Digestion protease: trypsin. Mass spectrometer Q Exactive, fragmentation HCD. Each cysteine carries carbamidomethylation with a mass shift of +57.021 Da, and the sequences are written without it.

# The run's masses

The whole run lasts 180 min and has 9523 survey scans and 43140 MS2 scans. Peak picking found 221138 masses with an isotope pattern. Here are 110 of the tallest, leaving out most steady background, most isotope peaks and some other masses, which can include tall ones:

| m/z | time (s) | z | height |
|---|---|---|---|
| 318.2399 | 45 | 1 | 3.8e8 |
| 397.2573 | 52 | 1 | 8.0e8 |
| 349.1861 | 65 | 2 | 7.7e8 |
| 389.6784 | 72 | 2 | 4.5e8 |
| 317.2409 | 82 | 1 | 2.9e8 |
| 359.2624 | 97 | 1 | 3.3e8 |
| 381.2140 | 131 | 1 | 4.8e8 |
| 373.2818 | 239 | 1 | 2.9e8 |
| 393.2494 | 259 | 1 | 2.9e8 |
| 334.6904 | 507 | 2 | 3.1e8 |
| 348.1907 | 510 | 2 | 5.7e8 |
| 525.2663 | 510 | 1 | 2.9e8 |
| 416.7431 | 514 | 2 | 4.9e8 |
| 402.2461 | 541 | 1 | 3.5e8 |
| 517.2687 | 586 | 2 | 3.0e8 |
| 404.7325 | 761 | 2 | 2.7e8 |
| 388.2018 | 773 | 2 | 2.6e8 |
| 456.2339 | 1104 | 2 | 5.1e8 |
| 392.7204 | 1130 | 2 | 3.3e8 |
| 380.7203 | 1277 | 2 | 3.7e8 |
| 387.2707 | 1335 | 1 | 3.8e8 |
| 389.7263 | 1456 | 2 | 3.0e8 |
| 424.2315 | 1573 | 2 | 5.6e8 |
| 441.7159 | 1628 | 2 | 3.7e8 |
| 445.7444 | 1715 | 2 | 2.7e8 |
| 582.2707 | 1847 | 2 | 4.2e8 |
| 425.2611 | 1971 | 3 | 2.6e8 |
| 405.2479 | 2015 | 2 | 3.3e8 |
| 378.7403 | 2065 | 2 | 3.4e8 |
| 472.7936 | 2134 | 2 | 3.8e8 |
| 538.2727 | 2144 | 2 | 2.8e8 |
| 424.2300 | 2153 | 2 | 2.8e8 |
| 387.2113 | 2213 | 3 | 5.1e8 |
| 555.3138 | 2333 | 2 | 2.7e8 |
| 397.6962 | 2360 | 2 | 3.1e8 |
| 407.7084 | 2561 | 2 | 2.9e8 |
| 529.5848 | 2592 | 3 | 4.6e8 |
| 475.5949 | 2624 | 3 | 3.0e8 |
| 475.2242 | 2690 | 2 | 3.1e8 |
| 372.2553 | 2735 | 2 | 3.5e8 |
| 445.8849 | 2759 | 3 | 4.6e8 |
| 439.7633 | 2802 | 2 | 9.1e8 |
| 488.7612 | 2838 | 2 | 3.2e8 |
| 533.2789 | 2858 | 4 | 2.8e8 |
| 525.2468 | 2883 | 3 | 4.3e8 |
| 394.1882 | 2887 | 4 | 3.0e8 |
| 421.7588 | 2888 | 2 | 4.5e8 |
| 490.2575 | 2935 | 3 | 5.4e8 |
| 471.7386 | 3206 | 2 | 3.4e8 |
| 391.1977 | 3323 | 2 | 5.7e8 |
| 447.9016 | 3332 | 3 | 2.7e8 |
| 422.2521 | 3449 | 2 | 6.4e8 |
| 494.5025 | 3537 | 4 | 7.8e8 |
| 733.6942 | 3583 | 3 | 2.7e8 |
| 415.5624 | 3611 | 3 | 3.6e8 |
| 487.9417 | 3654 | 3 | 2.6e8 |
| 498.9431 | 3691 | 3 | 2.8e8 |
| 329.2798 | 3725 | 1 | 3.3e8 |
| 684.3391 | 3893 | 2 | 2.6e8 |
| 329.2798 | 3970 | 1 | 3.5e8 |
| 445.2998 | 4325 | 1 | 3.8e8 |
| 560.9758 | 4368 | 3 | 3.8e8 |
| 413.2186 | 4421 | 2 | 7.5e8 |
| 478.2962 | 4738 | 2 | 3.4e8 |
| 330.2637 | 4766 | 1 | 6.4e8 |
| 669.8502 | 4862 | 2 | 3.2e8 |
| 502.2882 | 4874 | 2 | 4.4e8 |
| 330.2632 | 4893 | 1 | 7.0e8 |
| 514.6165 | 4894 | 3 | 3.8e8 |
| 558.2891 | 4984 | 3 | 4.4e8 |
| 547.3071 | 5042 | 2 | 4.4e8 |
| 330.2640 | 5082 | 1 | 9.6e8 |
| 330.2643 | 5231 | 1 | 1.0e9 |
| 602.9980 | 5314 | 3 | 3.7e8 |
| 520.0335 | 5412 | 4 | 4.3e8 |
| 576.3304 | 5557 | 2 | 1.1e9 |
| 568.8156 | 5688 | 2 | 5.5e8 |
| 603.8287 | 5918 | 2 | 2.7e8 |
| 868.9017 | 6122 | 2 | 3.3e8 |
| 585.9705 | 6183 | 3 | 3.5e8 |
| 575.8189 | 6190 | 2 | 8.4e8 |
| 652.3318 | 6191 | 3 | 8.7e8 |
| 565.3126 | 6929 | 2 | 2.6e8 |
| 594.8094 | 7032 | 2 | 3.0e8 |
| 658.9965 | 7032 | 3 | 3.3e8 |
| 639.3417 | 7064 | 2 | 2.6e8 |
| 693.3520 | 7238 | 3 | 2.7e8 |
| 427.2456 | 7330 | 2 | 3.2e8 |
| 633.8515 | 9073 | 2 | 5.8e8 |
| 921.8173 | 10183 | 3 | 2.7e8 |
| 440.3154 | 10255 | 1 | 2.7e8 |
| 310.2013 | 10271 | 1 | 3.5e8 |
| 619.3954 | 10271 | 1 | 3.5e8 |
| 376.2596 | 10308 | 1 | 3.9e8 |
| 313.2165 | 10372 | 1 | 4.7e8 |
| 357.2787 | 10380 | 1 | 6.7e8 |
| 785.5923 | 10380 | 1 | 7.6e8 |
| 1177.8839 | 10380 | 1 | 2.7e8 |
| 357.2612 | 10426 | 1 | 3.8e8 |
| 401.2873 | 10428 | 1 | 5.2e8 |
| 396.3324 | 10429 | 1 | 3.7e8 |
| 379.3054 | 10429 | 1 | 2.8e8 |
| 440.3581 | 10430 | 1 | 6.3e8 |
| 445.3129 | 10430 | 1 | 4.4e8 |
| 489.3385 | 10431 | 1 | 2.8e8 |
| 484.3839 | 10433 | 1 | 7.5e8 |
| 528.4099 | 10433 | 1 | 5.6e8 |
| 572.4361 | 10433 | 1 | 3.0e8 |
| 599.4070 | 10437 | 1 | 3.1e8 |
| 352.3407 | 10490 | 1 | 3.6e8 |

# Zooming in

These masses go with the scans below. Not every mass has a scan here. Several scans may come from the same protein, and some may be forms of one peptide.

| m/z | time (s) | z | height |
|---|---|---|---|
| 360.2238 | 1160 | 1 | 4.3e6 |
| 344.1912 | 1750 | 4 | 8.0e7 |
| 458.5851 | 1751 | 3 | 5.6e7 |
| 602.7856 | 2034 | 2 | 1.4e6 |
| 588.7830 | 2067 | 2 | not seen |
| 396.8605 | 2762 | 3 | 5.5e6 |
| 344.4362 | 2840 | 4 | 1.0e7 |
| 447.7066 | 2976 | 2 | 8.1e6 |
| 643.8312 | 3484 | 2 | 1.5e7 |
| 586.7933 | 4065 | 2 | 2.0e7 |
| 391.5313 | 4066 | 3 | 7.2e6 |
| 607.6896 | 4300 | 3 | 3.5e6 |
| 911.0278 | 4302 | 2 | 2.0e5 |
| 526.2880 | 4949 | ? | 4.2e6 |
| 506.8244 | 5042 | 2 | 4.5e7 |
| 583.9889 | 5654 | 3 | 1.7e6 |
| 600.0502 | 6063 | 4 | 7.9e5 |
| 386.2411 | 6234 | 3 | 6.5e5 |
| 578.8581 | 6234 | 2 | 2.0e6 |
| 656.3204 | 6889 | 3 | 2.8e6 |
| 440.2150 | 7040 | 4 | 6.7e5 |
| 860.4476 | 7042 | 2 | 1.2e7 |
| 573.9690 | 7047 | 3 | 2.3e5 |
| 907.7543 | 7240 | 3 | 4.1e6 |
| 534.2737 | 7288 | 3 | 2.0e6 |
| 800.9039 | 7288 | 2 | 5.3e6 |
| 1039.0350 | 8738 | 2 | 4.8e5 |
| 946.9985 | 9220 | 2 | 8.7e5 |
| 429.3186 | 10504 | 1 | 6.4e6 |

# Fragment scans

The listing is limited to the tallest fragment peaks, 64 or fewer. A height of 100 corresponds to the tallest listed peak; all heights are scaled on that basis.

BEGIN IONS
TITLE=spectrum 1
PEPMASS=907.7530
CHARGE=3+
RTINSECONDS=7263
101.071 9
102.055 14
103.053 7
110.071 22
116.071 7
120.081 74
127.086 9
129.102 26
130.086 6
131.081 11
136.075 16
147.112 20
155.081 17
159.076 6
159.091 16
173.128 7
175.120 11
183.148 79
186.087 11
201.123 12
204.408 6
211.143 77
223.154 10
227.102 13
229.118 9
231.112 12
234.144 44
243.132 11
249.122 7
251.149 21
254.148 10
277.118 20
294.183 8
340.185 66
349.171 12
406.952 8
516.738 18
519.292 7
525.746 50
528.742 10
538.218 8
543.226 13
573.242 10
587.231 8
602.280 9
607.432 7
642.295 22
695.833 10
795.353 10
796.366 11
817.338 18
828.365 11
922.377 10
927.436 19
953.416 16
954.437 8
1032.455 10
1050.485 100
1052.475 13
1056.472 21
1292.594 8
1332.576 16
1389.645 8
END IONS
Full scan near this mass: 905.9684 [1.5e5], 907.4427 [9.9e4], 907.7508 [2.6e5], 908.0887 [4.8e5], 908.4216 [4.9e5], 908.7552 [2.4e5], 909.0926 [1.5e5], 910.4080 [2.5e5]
Explained peaks: 147.112 -> y1; 234.144 -> y2; 349.171 -> y3; 795.353 -> y7; 953.416 -> y9; 1050.485 -> y10; 525.746 -> y10++; 1292.594 -> y12; 1389.645 -> y13; 186.087 -> b2; 543.226 -> b5; 642.295 -> b6; 828.365 -> b7; 927.436 -> b8; 1056.472 -> b9; 528.742 -> b9++; 602.280 -> b10++; 1332.576 -> b11; 129.102 -> y1-H2O; 130.086 -> y1-NH3; 1032.455 -> y10-H2O; 516.738 -> y10-H2O++; 127.086 -> internal-PG-CO; 131.081 -> internal-GT-CO; 155.081 -> internal-PG; 159.076 -> internal-GT; 183.148 -> internal-PL-CO; 201.123 -> internal-VE-CO; 211.143 -> internal-PL; 227.102 -> internal-EP; 229.118 -> internal-VE; 243.132 -> internal-LE; 249.122 -> internal-EF-CO; 277.118 -> internal-EF; 340.185 -> internal-EPL; 101.071 -> immonium Q; 102.055 -> immonium E; 110.071 -> immonium H; 120.081 -> immonium F; 136.075 -> immonium Y; 159.091 -> immonium W
Peptide call: GQYGHVWVEFEPLEPGTGNQFDSK
Posterior probability: 0.99

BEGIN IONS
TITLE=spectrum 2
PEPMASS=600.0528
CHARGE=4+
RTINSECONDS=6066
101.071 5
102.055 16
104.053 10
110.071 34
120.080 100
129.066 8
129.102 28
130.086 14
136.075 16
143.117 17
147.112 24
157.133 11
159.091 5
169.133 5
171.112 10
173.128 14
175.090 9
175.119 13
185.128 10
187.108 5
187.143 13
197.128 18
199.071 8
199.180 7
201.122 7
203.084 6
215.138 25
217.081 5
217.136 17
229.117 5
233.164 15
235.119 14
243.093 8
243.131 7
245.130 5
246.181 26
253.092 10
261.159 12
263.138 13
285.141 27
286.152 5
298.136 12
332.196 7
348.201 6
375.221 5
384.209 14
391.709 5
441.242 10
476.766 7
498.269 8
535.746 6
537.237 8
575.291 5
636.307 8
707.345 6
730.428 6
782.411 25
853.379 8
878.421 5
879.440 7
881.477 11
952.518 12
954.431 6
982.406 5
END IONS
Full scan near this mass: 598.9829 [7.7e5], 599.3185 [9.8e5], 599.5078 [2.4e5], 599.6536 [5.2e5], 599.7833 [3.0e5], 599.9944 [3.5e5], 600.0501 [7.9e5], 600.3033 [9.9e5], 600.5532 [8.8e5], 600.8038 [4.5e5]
Explained peaks: 147.112 -> y1; 246.181 -> y2; 498.269 -> y4; 782.411 -> y7; 391.709 -> y7++; 881.477 -> y8; 441.242 -> y8++; 952.518 -> y9; 476.766 -> y9++; 243.131 -> b2; 129.102 -> y1-H2O; 130.086 -> y1-NH3; 575.291 -> b5-H2O; 853.379 -> b7-H2O; 102.055 -> a1; 215.138 -> a2; 143.117 -> internal-AV-CO; 157.133 -> internal-LA-CO; 171.112 -> internal-AV; 185.128 -> internal-LA; 233.164 -> internal-FL-CO; 253.092 -> internal-HD; 261.159 -> internal-FL; 332.196 -> internal-AFL; 110.071 -> immonium H; 120.080 -> immonium F; 136.075 -> immonium Y
Peptide call: EIVNHYDENAFLAVGNIHDVK
Posterior probability: 0.90

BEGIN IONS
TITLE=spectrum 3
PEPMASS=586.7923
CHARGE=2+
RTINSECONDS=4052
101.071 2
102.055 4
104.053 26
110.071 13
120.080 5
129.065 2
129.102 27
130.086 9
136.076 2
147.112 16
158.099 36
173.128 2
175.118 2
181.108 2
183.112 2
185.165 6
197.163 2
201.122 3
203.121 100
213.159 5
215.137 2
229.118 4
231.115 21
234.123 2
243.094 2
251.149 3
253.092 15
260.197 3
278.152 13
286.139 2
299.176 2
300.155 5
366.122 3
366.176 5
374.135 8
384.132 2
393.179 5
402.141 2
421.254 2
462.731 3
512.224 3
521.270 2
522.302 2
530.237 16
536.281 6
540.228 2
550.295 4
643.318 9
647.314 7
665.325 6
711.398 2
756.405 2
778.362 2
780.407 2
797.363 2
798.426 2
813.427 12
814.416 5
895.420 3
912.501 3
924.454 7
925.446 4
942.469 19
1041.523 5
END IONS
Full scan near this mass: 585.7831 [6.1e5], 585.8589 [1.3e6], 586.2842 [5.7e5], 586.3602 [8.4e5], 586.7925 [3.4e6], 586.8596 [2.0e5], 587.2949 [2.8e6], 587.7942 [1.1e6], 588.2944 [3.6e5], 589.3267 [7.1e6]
Explained peaks: 147.112 -> y1; 278.152 -> y2; 393.179 -> y3; 530.237 -> y4; 643.318 -> y5; 756.405 -> y6; 813.427 -> y7; 942.469 -> y8; 521.270 -> y9++; 231.115 -> b2; 780.407 -> b7; 129.102 -> y1-H2O; 130.086 -> y1-NH3; 512.224 -> y4-H2O; 924.454 -> y8-H2O; 925.446 -> y8-NH3; 462.731 -> y8-H2O++; 203.121 -> a2; 201.122 -> internal-VE-CO; 229.118 -> internal-VE; 251.149 -> internal-LH; 253.092 -> internal-HD; 286.139 -> internal-VEG; 300.155 -> internal-EGL; 366.176 -> internal-LHD; 384.132 -> internal-HDM; 421.254 -> internal-GLLH; 102.055 -> immonium E; 104.053 -> immonium M; 110.071 -> immonium H
Peptide call: MVEGLLHDMK
Posterior probability: 0.99

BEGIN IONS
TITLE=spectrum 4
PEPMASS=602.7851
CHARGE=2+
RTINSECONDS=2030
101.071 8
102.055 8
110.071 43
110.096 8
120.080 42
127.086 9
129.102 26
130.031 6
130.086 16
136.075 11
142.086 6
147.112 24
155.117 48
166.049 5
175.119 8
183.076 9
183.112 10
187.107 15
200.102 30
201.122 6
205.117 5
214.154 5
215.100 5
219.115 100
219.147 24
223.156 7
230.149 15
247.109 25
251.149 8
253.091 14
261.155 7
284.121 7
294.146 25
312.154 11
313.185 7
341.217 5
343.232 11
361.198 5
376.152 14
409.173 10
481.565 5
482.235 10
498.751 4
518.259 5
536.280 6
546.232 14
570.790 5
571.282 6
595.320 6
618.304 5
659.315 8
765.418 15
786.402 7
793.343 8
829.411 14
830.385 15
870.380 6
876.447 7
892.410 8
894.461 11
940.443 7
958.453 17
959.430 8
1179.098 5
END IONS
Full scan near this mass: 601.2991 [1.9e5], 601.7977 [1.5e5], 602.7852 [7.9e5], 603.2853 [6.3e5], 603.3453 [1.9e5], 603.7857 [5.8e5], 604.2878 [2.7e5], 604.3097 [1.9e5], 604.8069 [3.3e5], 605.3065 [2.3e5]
Explained peaks: 147.112 -> y1; 294.146 -> y2; 409.173 -> y3; 546.232 -> y4; 659.315 -> y5; 829.411 -> y7; 958.453 -> y8; 247.109 -> b2; 376.152 -> b3; 129.102 -> y1-H2O; 130.086 -> y1-NH3; 230.149 -> y2-CH4SO; 482.235 -> y4-CH4SO; 595.320 -> y5-CH4SO; 765.418 -> y7-CH4SO; 894.461 -> y8-CH4SO; 940.443 -> y8-H2O; 183.112 -> b2-CH4SO; 312.154 -> b3-CH4SO; 219.115 -> a2; 570.790 -> precursor-CH4SO++; 102.055 -> immonium E; 110.071 -> immonium H
Peptide call: M(ox)VEGLLHDM(ox)K
Posterior probability: 0.99

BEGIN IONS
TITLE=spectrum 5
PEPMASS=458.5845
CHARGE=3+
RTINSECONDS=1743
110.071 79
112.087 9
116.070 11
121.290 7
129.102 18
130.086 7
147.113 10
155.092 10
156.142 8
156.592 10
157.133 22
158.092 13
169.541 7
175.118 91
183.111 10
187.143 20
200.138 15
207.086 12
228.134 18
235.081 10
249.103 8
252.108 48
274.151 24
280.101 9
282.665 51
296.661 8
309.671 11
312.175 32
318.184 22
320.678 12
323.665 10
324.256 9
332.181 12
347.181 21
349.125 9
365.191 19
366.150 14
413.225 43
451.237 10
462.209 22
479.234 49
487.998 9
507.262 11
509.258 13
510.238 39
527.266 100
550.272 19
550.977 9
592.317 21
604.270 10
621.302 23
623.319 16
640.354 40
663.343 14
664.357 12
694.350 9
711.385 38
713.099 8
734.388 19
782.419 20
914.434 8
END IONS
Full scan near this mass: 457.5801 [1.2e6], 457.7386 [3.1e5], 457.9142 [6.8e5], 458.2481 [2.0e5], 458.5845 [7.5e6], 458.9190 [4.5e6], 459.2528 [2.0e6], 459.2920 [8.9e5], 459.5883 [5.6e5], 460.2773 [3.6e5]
Explained peaks: 175.118 -> y1; 312.175 -> y2; 156.592 -> y2++; 413.225 -> y3; 527.266 -> y4; 640.354 -> y5; 320.678 -> y5++; 711.385 -> y6; 782.419 -> y7; 228.134 -> b2; 365.191 -> b3; 479.234 -> b4; 592.317 -> b5; 296.661 -> b5++; 332.181 -> b6++; 734.388 -> b7; 158.092 -> y1-NH3; 509.258 -> y4-H2O; 510.238 -> y4-NH3; 623.319 -> y5-NH3; 347.181 -> b3-H2O; 462.209 -> b4-NH3; 323.665 -> b6-NH3++; 200.138 -> a2; 451.237 -> a4; 252.108 -> internal-NH; 366.150 -> internal-NHN; 110.071 -> immonium H; 112.087 -> immonium R-NH3
Peptide call: INHNIAALNTHR
Posterior probability: 0.99

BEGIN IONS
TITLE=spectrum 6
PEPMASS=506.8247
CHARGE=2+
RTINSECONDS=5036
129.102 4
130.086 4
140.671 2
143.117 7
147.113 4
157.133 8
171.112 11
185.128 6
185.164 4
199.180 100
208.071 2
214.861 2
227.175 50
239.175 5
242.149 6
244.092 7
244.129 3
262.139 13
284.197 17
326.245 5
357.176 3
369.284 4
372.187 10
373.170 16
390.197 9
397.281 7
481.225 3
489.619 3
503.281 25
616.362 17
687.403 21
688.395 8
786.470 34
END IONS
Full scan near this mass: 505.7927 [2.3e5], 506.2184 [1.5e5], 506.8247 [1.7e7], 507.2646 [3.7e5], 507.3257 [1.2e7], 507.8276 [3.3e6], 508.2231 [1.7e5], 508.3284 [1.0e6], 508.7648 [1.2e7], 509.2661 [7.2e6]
Explained peaks: 147.113 -> y1; 262.139 -> y2; 390.197 -> y3; 503.281 -> y4; 616.362 -> y5; 687.403 -> y6; 786.470 -> y7; 227.175 -> b2; 326.245 -> b3; 397.281 -> b4; 129.102 -> y1-H2O; 130.086 -> y1-NH3; 244.129 -> y2-H2O; 372.187 -> y3-H2O; 373.170 -> y3-NH3; 199.180 -> a2; 369.284 -> a4; 143.117 -> internal-VA-CO; 157.133 -> internal-AI-CO; 171.112 -> internal-VA; 185.128 -> internal-AI; 242.149 -> internal-IQ; 244.092 -> internal-QD; 284.197 -> internal-IVA; 357.176 -> internal-IQD
Peptide call: LIVAIIQDK
Posterior probability: 0.99

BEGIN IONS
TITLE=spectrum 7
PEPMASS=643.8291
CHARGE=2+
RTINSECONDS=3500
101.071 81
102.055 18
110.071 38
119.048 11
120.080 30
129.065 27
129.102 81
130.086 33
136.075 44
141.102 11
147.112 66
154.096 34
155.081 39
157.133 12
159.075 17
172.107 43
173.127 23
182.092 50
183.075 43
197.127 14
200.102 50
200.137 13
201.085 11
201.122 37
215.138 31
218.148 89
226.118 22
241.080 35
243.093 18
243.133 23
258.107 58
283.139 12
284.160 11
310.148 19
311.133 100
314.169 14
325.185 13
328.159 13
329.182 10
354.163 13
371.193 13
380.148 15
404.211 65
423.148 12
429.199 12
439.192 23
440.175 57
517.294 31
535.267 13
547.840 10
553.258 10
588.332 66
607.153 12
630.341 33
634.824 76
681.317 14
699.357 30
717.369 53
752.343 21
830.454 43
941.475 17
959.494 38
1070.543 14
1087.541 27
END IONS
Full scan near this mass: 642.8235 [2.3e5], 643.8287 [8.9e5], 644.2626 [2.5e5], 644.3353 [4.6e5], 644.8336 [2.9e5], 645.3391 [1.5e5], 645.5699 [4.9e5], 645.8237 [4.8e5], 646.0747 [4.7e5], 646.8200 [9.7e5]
Explained peaks: 147.112 -> y1; 218.148 -> y2; 404.211 -> y4; 517.294 -> y5; 588.332 -> y6; 717.369 -> y7; 830.454 -> y8; 959.494 -> y9; 200.102 -> b2; 328.159 -> b3; 129.102 -> y1-H2O; 130.086 -> y1-NH3; 200.137 -> y2-H2O; 201.122 -> y2-NH3; 329.182 -> y3-H2O; 699.357 -> y7-H2O; 182.092 -> b2-H2O; 183.075 -> b2-NH3; 310.148 -> b3-H2O; 311.133 -> b3-NH3; 439.192 -> b4-H2O; 440.175 -> b4-NH3; 553.258 -> b5-NH3; 681.317 -> b6-H2O; 752.343 -> b7-H2O; 101.071 -> a1; 172.107 -> a2; 634.824 -> precursor-H2O++; 201.085 -> internal-EA; 215.138 -> internal-EL-CO; 243.133 -> internal-EL; 258.107 -> internal-QE; 314.169 -> internal-LEA; 371.193 -> internal-QEL; 102.055 -> immonium E
Peptide call: QAQELEALGEAK
Posterior probability: 0.99

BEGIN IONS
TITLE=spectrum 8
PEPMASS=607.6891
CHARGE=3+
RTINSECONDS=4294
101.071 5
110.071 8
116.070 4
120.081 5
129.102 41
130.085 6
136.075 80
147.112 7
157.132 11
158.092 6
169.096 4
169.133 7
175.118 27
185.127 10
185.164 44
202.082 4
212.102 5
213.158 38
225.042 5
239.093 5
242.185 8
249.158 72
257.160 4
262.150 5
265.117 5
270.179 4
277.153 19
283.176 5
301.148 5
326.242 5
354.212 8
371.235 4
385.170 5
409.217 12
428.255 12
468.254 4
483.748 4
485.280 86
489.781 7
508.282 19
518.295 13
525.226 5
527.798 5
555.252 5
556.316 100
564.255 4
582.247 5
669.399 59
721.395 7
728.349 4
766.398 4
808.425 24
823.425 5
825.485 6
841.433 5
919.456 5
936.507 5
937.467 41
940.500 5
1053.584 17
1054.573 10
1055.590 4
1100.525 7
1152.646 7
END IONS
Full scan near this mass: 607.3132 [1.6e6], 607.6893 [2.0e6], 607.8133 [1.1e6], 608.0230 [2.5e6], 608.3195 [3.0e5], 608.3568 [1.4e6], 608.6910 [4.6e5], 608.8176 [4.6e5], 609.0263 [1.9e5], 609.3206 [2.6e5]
Explained peaks: 175.118 -> y1; 371.235 -> y3; 428.255 -> y4; 485.280 -> y5; 556.316 -> y6; 669.399 -> y7; 825.485 -> y9; 213.158 -> b2; 326.242 -> b3; 1053.584 -> b11; 1152.646 -> b12; 158.092 -> y1-NH3; 257.160 -> y2-NH3; 354.212 -> y3-NH3; 468.254 -> y5-NH3; 489.781 -> b10-H2O++; 518.295 -> b11-H2O++; 185.164 -> a2; 157.132 -> internal-IA-CO; 169.096 -> internal-PA; 185.127 -> internal-IA; 212.102 -> internal-GGP; 242.185 -> internal-LK; 270.179 -> internal-GVI; 385.170 -> internal-PASE
Peptide call: VLLKPASEGTGVIAGGPVR
Posterior probability: 0.99

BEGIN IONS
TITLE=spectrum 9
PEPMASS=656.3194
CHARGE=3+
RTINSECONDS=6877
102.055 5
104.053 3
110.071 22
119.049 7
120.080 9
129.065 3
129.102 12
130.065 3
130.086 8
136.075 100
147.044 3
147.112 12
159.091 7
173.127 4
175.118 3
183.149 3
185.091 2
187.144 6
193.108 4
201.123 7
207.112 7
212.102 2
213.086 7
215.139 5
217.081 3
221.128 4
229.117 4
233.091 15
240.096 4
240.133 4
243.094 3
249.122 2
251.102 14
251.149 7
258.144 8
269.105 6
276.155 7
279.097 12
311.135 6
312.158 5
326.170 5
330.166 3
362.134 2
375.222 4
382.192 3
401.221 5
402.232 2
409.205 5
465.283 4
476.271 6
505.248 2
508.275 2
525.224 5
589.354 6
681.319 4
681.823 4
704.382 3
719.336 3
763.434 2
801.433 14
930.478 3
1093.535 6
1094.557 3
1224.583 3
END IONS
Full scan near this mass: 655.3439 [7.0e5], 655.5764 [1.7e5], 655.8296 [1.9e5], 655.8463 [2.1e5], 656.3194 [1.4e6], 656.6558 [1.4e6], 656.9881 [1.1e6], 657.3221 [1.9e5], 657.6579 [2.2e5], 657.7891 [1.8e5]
Explained peaks: 147.112 -> y1; 276.155 -> y2; 375.222 -> y3; 476.271 -> y4; 589.354 -> y5; 704.382 -> y6; 801.433 -> y7; 401.221 -> y7++; 930.478 -> y8; 1093.535 -> y9; 1224.583 -> y10; 681.319 -> y11++; 279.097 -> b2; 129.102 -> y1-H2O; 130.086 -> y1-NH3; 258.144 -> y2-H2O; 362.134 -> b3-H2O; 251.102 -> a2; 173.127 -> internal-TV-CO; 185.091 -> internal-PD-CO; 187.144 -> internal-TL-CO; 201.123 -> internal-TV; 213.086 -> internal-PD; 215.139 -> internal-TL; 217.081 -> internal-DT; 229.117 -> internal-DL; 251.149 -> internal-LH; 269.105 -> internal-HM; 326.170 -> internal-PDL; 330.166 -> internal-DTL; 382.192 -> internal-LHM; 465.283 -> internal-TLLH; 102.055 -> immonium E; 104.053 -> immonium M; 110.071 -> immonium H; 136.075 -> immonium Y; 681.823 -> y11++ M+1
Peptide call: YDTLLHMYEPDLTVEK
Posterior probability: 0.99

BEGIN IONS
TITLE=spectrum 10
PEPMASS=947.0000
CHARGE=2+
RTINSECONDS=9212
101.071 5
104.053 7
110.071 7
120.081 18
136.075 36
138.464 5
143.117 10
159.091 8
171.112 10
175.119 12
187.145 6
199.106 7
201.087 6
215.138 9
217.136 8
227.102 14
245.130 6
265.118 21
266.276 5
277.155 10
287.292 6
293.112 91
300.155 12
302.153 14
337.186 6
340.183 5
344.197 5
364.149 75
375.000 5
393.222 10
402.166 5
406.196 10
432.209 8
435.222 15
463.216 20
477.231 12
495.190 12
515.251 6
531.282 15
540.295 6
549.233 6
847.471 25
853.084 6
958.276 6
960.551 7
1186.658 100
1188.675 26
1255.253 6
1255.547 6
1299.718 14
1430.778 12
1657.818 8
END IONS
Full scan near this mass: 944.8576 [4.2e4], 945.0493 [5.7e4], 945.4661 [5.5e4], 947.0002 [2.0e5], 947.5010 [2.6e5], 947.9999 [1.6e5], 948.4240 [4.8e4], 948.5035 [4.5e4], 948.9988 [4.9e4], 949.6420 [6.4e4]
Explained peaks: 175.119 -> y1; 393.222 -> y3; 847.471 -> y8; 960.551 -> y9; 1186.658 -> y11; 1299.718 -> y12; 1430.778 -> y13; 293.112 -> b2; 364.149 -> b3; 463.216 -> b4; 265.118 -> a2; 435.222 -> a4; 143.117 -> internal-AV-CO; 171.112 -> internal-AV; 199.106 -> internal-PE-CO; 201.087 -> internal-EA; 217.136 -> internal-ML-CO; 227.102 -> internal-PE; 245.130 -> internal-ML; 300.155 -> internal-EAV; 302.153 -> internal-AVM; 340.183 -> internal-LPE; 344.197 -> internal-VML; 104.053 -> immonium M; 120.081 -> immonium F; 136.075 -> immonium Y
Peptide call: YEAVMLPEIGGNLIAFR
Posterior probability: 0.99

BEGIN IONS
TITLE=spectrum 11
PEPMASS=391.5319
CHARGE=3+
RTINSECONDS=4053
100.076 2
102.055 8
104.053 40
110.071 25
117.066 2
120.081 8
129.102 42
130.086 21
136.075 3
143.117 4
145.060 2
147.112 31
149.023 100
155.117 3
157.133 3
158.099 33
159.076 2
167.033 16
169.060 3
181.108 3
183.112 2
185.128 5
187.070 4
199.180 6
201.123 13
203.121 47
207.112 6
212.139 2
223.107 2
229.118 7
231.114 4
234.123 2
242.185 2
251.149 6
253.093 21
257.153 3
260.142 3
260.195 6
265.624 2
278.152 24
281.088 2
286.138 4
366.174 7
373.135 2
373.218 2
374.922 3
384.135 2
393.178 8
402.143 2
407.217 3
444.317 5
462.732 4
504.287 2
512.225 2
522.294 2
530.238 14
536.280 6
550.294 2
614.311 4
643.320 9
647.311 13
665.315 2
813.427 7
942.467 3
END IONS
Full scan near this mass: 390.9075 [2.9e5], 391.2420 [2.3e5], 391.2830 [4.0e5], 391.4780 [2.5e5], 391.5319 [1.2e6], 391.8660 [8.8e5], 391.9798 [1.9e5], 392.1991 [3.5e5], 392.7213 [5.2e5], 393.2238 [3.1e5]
Same neutral mass as scan 3, in a different charge state and at about the same time. The peaks in common include that scan's b2, y1, y2, y3, y4, y5, y7 and y8.
Explained peaks: 147.112 -> y1; 278.152 -> y2; 393.178 -> y3; 530.238 -> y4; 265.624 -> y4++; 643.320 -> y5; 813.427 -> y7; 407.217 -> y7++; 942.467 -> y8; 231.114 -> b2; 129.102 -> y1-H2O; 130.086 -> y1-NH3; 260.142 -> y2-H2O; 512.225 -> y4-H2O; 462.732 -> y8-H2O++; 203.121 -> a2; 286.138 -> internal-VEG; 366.174 -> internal-LHD; 384.135 -> internal-HDM; 102.055 -> immonium E; 104.053 -> immonium M; 110.071 -> immonium H
Peptide call: MVEGLLHDMK
Posterior probability: 0.99

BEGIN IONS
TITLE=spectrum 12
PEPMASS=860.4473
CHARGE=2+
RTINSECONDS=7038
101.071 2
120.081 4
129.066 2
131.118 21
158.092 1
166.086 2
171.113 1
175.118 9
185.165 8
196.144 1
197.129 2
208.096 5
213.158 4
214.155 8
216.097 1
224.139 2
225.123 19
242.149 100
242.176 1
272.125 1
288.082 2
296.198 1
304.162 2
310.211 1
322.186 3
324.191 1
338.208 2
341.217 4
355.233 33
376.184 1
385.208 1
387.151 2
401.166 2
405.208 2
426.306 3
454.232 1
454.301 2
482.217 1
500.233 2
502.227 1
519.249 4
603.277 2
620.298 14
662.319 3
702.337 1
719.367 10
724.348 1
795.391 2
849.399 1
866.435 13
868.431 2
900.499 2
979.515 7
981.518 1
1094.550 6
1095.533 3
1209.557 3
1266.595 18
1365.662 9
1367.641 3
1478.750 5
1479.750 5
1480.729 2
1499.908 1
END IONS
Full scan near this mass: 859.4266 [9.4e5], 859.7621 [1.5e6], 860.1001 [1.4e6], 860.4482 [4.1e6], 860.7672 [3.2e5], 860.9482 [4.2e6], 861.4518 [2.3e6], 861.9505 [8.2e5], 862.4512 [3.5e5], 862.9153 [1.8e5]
Explained peaks: 175.118 -> y1; 304.162 -> y2; 405.208 -> y3; 519.249 -> y4; 620.298 -> y5; 719.367 -> y6; 866.435 -> y7; 979.515 -> y8; 1094.550 -> y9; 1266.595 -> y11; 1365.662 -> y12; 1478.750 -> y13; 242.149 -> b2; 355.233 -> b3; 454.301 -> b4; 158.092 -> y1-NH3; 502.227 -> y4-NH3; 603.277 -> y5-NH3; 702.337 -> y6-NH3; 795.391 -> y14-NH3++; 224.139 -> b2-H2O; 225.123 -> b2-NH3; 338.208 -> b3-NH3; 724.348 -> b7-NH3; 214.155 -> a2; 426.306 -> a4; 185.165 -> internal-LV-CO; 213.158 -> internal-LV; 216.097 -> internal-TN; 272.125 -> internal-VGD; 288.082 -> internal-GDD; 341.217 -> internal-QLV; 376.184 -> internal-DLF; 385.208 -> internal-LVGD; 387.151 -> internal-VGDD; 401.166 -> internal-GDDL; 101.071 -> immonium Q; 120.081 -> immonium F; 1479.750 -> y13 M+1
Peptide call: IQLVGDDLFVTNTER
Posterior probability: 0.99

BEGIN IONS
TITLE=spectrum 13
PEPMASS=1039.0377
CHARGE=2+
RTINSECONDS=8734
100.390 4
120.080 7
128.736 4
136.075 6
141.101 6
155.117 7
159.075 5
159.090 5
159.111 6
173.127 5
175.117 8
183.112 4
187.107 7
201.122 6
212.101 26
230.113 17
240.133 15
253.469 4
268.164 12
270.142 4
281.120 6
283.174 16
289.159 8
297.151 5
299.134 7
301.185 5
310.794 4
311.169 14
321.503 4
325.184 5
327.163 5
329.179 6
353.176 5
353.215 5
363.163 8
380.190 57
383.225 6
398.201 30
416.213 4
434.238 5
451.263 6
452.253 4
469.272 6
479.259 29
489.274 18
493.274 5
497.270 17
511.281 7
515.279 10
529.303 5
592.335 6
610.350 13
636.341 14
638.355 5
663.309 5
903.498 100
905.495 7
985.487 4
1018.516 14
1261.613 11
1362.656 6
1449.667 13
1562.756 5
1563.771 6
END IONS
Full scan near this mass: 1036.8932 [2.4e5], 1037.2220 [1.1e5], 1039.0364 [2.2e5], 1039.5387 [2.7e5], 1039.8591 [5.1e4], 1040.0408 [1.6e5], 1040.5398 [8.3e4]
Explained peaks: 175.117 -> y1; 289.159 -> y2; 489.274 -> y4; 636.341 -> y5; 903.498 -> y8; 1018.516 -> y9; 1261.613 -> y11; 230.113 -> b3; 329.179 -> b4; 416.213 -> b5; 515.279 -> b6; 212.101 -> b3-H2O; 311.169 -> b4-H2O; 398.201 -> b5-H2O; 497.270 -> b6-H2O; 610.350 -> b7-H2O; 301.185 -> a4; 159.075 -> internal-GT; 159.111 -> internal-VS-CO; 173.127 -> internal-TV-CO; 183.112 -> internal-TV-H2O; 187.107 -> internal-VS; 201.122 -> internal-TV; 268.164 -> internal-PGL; 120.080 -> immonium F; 159.090 -> immonium W
Peptide call: AGTVSVISTGWDPGLFSLNR
Posterior probability: 0.99

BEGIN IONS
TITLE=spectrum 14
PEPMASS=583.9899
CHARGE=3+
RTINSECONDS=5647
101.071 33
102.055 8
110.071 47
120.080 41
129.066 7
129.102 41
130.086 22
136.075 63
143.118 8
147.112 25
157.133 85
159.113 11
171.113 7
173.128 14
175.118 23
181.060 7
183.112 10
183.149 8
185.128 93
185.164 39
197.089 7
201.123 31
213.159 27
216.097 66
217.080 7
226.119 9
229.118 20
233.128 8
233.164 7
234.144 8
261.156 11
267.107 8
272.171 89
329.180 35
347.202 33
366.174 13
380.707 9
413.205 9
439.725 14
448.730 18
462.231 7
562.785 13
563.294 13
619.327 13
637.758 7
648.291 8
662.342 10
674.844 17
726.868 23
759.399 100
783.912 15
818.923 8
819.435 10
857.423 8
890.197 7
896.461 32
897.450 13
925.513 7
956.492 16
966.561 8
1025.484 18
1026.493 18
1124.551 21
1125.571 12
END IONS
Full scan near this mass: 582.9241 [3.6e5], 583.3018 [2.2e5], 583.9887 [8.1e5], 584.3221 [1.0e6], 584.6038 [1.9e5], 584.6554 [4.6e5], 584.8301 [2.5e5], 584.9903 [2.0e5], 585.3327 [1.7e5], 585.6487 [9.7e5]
Explained peaks: 175.118 -> y1; 347.202 -> y3; 462.231 -> y4; 662.342 -> y6; 759.399 -> y7; 896.461 -> y8; 448.730 -> y8++; 1025.484 -> y9; 1124.551 -> y10; 562.785 -> y10++; 619.327 -> y11++; 726.868 -> y13++; 818.923 -> y15++; 185.128 -> b2; 439.725 -> y8-H2O++; 674.844 -> y12-NH3++; 157.133 -> a2; 173.128 -> internal-IS-CO; 183.112 -> internal-IS-H2O; 185.164 -> internal-IV-CO; 201.123 -> internal-IS; 213.159 -> internal-IV; 216.097 -> internal-SQ; 229.118 -> internal-VE; 267.107 -> internal-EH; 329.180 -> internal-ISQ; 366.174 -> internal-VEH; 101.071 -> immonium Q; 102.055 -> immonium E; 110.071 -> immonium H; 1026.493 -> y9 M+1
Peptide call: IAISQIVEHPSLDATR
Posterior probability: 0.99

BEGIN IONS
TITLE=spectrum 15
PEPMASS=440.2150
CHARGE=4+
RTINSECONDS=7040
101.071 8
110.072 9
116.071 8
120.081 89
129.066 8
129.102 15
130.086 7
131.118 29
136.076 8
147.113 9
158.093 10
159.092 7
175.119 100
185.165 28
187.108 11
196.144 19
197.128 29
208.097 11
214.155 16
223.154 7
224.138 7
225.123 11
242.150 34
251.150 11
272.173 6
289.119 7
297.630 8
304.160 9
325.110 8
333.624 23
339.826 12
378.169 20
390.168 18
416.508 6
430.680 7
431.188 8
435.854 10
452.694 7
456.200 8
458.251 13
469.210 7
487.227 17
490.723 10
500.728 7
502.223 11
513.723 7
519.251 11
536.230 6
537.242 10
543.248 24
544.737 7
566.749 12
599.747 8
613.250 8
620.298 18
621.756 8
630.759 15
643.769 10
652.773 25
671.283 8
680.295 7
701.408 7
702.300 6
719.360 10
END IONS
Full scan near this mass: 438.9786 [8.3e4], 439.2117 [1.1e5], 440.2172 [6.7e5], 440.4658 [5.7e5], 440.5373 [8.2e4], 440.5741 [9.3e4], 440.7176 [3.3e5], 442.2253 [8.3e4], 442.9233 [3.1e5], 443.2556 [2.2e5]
Relative to scan 12, the neutral mass is about 37.95 Da heavier. Recurring here: scan 12's b2, y1, y2, y4, y5 and y6.
Explained peaks: 175.119 -> y1; 304.160 -> y2; 519.251 -> y4; 620.298 -> y5; 719.360 -> y6; 566.749 -> y9++; 652.773 -> y11++; 702.300 -> y12++; 242.150 -> b2; 158.093 -> y1-NH3; 502.223 -> y4-NH3; 643.769 -> y11-H2O++; 224.138 -> b2-H2O; 225.123 -> b2-NH3; 214.155 -> a2; 101.071 -> immonium Q; 120.081 -> immonium F
Peptide call: IQLVGDDLFVTNTER with a calcium ion in place of two protons (+37.947 Da) (unlocalised)
Posterior probability: 0.90

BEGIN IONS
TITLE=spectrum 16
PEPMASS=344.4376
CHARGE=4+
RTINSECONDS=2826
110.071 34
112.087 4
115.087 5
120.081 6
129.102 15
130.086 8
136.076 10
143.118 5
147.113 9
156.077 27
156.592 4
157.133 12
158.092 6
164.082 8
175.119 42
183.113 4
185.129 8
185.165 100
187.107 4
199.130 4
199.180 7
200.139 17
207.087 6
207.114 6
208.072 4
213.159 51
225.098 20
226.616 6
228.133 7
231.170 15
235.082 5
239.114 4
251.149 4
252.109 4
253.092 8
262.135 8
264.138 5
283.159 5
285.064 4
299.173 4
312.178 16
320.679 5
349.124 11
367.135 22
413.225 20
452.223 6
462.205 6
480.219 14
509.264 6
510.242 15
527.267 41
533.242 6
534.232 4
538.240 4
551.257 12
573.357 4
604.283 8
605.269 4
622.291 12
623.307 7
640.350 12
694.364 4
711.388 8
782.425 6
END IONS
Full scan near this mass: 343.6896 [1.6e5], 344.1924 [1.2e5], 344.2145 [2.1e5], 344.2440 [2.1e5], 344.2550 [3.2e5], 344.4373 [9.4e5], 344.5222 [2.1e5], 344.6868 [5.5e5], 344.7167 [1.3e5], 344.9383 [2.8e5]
Against scan 5, the neutral mass is about 0.99 Da heavier. Shared peaks include scan 5's y2, y2++, y3, y4, y5, y5++, y6 and y7. Moved by the same mass: that scan's b4 to 480.219.
Explained peaks: 175.119 -> y1; 312.178 -> y2; 156.592 -> y2++; 413.225 -> y3; 207.114 -> y3++; 527.267 -> y4; 264.138 -> y4++; 640.350 -> y5; 320.679 -> y5++; 711.388 -> y6; 782.425 -> y7; 299.173 -> y8+++; 228.133 -> b2; 480.219 -> b4; 158.092 -> y1-NH3; 510.242 -> y4-NH3; 694.364 -> y6-NH3; 462.205 -> b4-H2O; 200.139 -> a2; 452.223 -> a4; 367.135 -> internal-NHN(deam); 110.071 -> immonium H; 112.087 -> immonium R-NH3
Peptide call: INHN(deam)IAALNTHR
Posterior probability: 0.65
Also possible: IN(deam)HNIAALNTHR - 0.15; INHNIAALNTHR isolated at M+1 - 0.05
Either deamidation, or the instrument picked a heavier isotope.

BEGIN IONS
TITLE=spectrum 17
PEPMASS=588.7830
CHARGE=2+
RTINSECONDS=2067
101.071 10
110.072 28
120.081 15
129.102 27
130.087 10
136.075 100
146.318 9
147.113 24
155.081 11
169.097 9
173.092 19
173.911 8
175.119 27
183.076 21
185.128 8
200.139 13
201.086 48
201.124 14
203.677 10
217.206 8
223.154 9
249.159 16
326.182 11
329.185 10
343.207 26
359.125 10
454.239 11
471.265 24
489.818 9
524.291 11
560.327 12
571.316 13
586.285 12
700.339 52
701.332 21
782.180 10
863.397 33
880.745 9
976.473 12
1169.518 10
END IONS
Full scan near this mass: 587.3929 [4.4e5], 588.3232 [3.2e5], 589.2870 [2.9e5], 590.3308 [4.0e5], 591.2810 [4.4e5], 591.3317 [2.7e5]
Explained peaks: 175.119 -> y1; 343.207 -> y3; 471.265 -> y4; 586.285 -> y5; 700.339 -> y6; 863.397 -> y7; 976.473 -> y8; 201.086 -> b2; 326.182 -> y3-NH3; 454.239 -> y4-NH3; 183.076 -> b2-H2O; 173.092 -> a2; 169.097 -> internal-PA; 185.128 -> internal-AL; 101.071 -> immonium Q; 136.075 -> immonium Y
Peptide call: EALYNDQPAR
Posterior probability: 0.99

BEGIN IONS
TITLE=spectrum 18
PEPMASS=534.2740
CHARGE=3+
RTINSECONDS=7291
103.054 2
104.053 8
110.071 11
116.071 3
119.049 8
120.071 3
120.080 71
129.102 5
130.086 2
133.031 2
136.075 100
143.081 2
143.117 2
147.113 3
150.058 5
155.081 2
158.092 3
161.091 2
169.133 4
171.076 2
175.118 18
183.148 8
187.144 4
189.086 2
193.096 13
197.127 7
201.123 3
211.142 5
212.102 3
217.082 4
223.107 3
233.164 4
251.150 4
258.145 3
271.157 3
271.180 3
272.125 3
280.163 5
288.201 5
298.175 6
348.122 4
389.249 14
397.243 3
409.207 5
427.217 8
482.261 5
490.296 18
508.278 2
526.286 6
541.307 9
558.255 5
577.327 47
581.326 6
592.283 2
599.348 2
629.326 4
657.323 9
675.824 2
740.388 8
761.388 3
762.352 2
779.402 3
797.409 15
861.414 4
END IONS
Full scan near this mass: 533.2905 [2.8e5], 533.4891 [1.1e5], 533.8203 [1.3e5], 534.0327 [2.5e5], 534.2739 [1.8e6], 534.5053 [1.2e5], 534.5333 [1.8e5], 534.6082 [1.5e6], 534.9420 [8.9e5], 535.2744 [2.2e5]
Explained peaks: 175.118 -> y1; 288.201 -> y2; 389.249 -> y3; 490.296 -> y4; 577.327 -> y5; 740.388 -> y6; 797.409 -> y7; 197.127 -> b2; 397.243 -> b4; 526.286 -> b5; 657.323 -> b6; 861.414 -> b8; 158.092 -> y1-NH3; 280.163 -> y5-H2O++; 779.402 -> y7-H2O; 508.278 -> b5-H2O; 169.133 -> a2; 629.326 -> a6; 161.091 -> internal-ST-CO; 171.076 -> internal-ST-H2O; 183.148 -> internal-PL-CO; 189.086 -> internal-ST; 201.123 -> internal-LS; 211.142 -> internal-PL; 217.082 -> internal-SE; 298.175 -> internal-PLS; 348.122 -> internal-SEM; 427.217 -> internal-PLSE; 558.255 -> internal-PLSEM; 104.053 -> immonium M; 120.080 -> immonium F; 136.075 -> immonium Y
Peptide call: VPLSEMFGYSTTLR
Posterior probability: 0.99

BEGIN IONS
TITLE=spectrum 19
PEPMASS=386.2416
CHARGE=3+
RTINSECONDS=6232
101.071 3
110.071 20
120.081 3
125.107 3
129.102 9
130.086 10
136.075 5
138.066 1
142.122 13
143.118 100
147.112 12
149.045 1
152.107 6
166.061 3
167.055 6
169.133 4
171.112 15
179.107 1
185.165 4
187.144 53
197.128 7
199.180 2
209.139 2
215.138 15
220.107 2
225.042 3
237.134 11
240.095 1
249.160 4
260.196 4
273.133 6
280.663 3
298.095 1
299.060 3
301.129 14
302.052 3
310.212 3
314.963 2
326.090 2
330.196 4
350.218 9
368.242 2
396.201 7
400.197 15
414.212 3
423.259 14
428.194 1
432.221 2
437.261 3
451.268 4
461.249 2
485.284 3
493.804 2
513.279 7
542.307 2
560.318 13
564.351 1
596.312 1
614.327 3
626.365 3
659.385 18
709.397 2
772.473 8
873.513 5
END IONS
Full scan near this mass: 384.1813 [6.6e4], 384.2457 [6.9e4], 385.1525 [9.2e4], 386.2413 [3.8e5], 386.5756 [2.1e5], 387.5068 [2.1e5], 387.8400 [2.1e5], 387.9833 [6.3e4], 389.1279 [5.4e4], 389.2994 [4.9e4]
Explained peaks: 147.112 -> y1; 260.196 -> y2; 423.259 -> y3; 560.318 -> y4; 280.663 -> y4++; 659.385 -> y5; 330.196 -> y5++; 772.473 -> y6; 873.513 -> y7; 437.261 -> y7++; 493.804 -> y8++; 171.112 -> b2; 129.102 -> y1-H2O; 130.086 -> y1-NH3; 542.307 -> y4-H2O; 143.118 -> a2; 187.144 -> internal-LT-CO; 197.128 -> internal-LT-H2O; 209.139 -> internal-VH-CO; 215.138 -> internal-LT; 237.134 -> internal-VH; 273.133 -> internal-HY-CO; 301.129 -> internal-HY; 350.218 -> internal-IVH; 400.197 -> internal-VHY; 414.212 -> internal-HYL; 451.268 -> internal-TIVH; 513.279 -> internal-IVHY; 110.071 -> immonium H; 136.075 -> immonium Y
Peptide call: GLLTIVHYLK
Posterior probability: 0.99

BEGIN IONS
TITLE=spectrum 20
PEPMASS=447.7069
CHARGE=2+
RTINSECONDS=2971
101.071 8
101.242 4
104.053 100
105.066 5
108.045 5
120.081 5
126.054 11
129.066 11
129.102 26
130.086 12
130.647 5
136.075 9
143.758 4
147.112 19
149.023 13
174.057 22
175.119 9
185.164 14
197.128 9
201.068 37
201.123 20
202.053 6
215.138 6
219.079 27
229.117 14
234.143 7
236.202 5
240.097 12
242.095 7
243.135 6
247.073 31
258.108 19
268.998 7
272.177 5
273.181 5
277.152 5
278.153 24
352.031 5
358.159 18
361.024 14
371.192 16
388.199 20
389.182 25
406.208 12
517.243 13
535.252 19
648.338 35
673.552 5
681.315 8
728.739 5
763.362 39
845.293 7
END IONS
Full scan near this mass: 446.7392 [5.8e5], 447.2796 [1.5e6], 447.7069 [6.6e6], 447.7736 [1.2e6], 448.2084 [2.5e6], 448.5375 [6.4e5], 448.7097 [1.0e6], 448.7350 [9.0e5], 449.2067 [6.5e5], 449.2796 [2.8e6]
Explained peaks: 147.112 -> y1; 278.153 -> y2; 406.208 -> y3; 535.252 -> y4; 648.338 -> y5; 763.362 -> y6; 247.073 -> b2; 129.102 -> y1-H2O; 130.086 -> y1-NH3; 388.199 -> y3-H2O; 389.182 -> y3-NH3; 517.243 -> y4-H2O; 219.079 -> a2; 201.123 -> internal-DL-CO; 215.138 -> internal-LE-CO; 229.117 -> internal-DL; 240.097 -> internal-EQ-H2O; 243.135 -> internal-LE; 258.108 -> internal-EQ; 358.159 -> internal-DLE; 371.192 -> internal-LEQ; 101.071 -> immonium Q; 104.053 -> immonium M
Peptide call: MDLEQMK
Posterior probability: 0.99

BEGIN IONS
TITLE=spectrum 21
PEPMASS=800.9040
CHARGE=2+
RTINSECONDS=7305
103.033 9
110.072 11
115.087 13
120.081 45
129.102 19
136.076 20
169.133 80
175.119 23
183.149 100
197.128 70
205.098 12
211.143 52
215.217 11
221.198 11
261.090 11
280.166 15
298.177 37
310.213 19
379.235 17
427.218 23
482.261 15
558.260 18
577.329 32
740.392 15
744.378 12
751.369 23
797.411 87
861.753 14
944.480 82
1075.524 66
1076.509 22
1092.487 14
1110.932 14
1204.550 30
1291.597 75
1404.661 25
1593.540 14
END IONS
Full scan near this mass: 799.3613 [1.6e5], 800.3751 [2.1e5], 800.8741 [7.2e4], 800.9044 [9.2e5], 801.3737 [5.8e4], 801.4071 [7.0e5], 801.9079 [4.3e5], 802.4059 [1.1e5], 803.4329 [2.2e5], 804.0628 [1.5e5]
The same neutral mass as scan 18, in a different charge state and at about the same time. Recurring here: scan 18's b2, y1, y5, y6 and y7.
Explained peaks: 175.119 -> y1; 577.329 -> y5; 740.392 -> y6; 797.411 -> y7; 944.480 -> y8; 1075.524 -> y9; 1204.550 -> y10; 1291.597 -> y11; 751.369 -> y13++; 197.128 -> b2; 310.213 -> b3; 379.235 -> b4-H2O; 169.133 -> a2; 183.149 -> internal-PL-CO; 205.098 -> internal-FG; 211.143 -> internal-PL; 261.090 -> internal-EM; 280.166 -> internal-PLS-H2O; 298.177 -> internal-PLS; 427.218 -> internal-PLSE; 558.260 -> internal-PLSEM; 120.081 -> immonium F; 136.076 -> immonium Y
Peptide call: VPLSEMFGYSTTLR
Posterior probability: 0.99

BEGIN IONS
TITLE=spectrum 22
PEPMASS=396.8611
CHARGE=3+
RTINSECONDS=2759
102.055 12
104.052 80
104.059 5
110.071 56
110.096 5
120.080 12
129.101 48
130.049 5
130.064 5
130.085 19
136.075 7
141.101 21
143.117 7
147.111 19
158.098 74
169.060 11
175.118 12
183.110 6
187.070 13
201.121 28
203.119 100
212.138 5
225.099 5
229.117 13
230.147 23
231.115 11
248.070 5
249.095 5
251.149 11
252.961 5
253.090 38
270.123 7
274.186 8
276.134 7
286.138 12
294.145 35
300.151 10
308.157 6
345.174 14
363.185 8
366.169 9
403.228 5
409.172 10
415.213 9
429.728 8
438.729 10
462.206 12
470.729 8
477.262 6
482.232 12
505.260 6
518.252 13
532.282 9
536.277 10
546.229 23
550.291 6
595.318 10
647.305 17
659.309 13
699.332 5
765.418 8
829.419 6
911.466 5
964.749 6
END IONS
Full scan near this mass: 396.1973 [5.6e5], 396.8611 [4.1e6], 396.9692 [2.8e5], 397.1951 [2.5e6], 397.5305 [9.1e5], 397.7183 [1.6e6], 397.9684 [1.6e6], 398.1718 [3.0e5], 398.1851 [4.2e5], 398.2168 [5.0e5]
Relative to scan 4, the neutral mass is about 15.99 Da lighter. Recurring here: scan 4's y1, y2, y3, y4, y5 and y7. Moved by the same mass: that scan's b2 to 231.115.
Explained peaks: 147.111 -> y1; 294.145 -> y2; 409.172 -> y3; 546.229 -> y4; 659.309 -> y5; 829.419 -> y7; 415.213 -> y7++; 231.115 -> b2; 129.101 -> y1-H2O; 130.085 -> y1-NH3; 230.147 -> y2-CH4SO; 276.134 -> y2-H2O; 345.174 -> y3-CH4SO; 482.232 -> y4-CH4SO; 595.318 -> y5-CH4SO; 765.418 -> y7-CH4SO; 470.729 -> y8-H2O++; 203.119 -> a2; 286.138 -> internal-VEG; 300.151 -> internal-EGL; 102.055 -> immonium E; 104.052 -> immonium M; 110.071 -> immonium H
Peptide call: MVEGLLHDM(ox)K
Posterior probability: 0.99

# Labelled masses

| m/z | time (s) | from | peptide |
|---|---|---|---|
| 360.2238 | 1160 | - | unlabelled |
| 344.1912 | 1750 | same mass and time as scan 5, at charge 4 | INHNIAALNTHR |
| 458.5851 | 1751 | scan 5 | INHNIAALNTHR |
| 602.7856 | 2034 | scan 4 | M(ox)VEGLLHDM(ox)K |
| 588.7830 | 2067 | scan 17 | EALYNDQPAR |
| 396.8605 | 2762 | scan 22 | MVEGLLHDM(ox)K |
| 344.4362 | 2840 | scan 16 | INHN(deam)IAALNTHR (uncertain) |
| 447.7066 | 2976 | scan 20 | MDLEQMK |
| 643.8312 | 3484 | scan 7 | QAQELEALGEAK |
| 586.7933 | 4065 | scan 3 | MVEGLLHDMK |
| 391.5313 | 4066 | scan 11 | MVEGLLHDMK |
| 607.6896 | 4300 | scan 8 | VLLKPASEGTGVIAGGPVR |
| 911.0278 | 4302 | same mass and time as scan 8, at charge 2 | VLLKPASEGTGVIAGGPVR |
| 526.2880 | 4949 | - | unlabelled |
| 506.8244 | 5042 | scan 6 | LIVAIIQDK |
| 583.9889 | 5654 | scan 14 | IAISQIVEHPSLDATR |
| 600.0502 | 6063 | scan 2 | EIVNHYDENAFLAVGNIHDVK |
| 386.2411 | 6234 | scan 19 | GLLTIVHYLK |
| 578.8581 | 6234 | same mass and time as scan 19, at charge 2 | GLLTIVHYLK |
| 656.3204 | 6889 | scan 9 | YDTLLHMYEPDLTVEK |
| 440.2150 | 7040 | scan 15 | IQLVGDDLFVTNTER with a calcium ion in place of two protons (+37.947 Da); the site is not settled |
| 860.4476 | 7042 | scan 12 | IQLVGDDLFVTNTER |
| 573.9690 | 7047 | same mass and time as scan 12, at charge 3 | IQLVGDDLFVTNTER |
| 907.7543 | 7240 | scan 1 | GQYGHVWVEFEPLEPGTGNQFDSK |
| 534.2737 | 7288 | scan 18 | VPLSEMFGYSTTLR |
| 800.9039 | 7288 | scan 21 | VPLSEMFGYSTTLR |
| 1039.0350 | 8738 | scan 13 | AGTVSVISTGWDPGLFSLNR |
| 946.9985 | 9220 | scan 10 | YEAVMLPEIGGNLIAFR |
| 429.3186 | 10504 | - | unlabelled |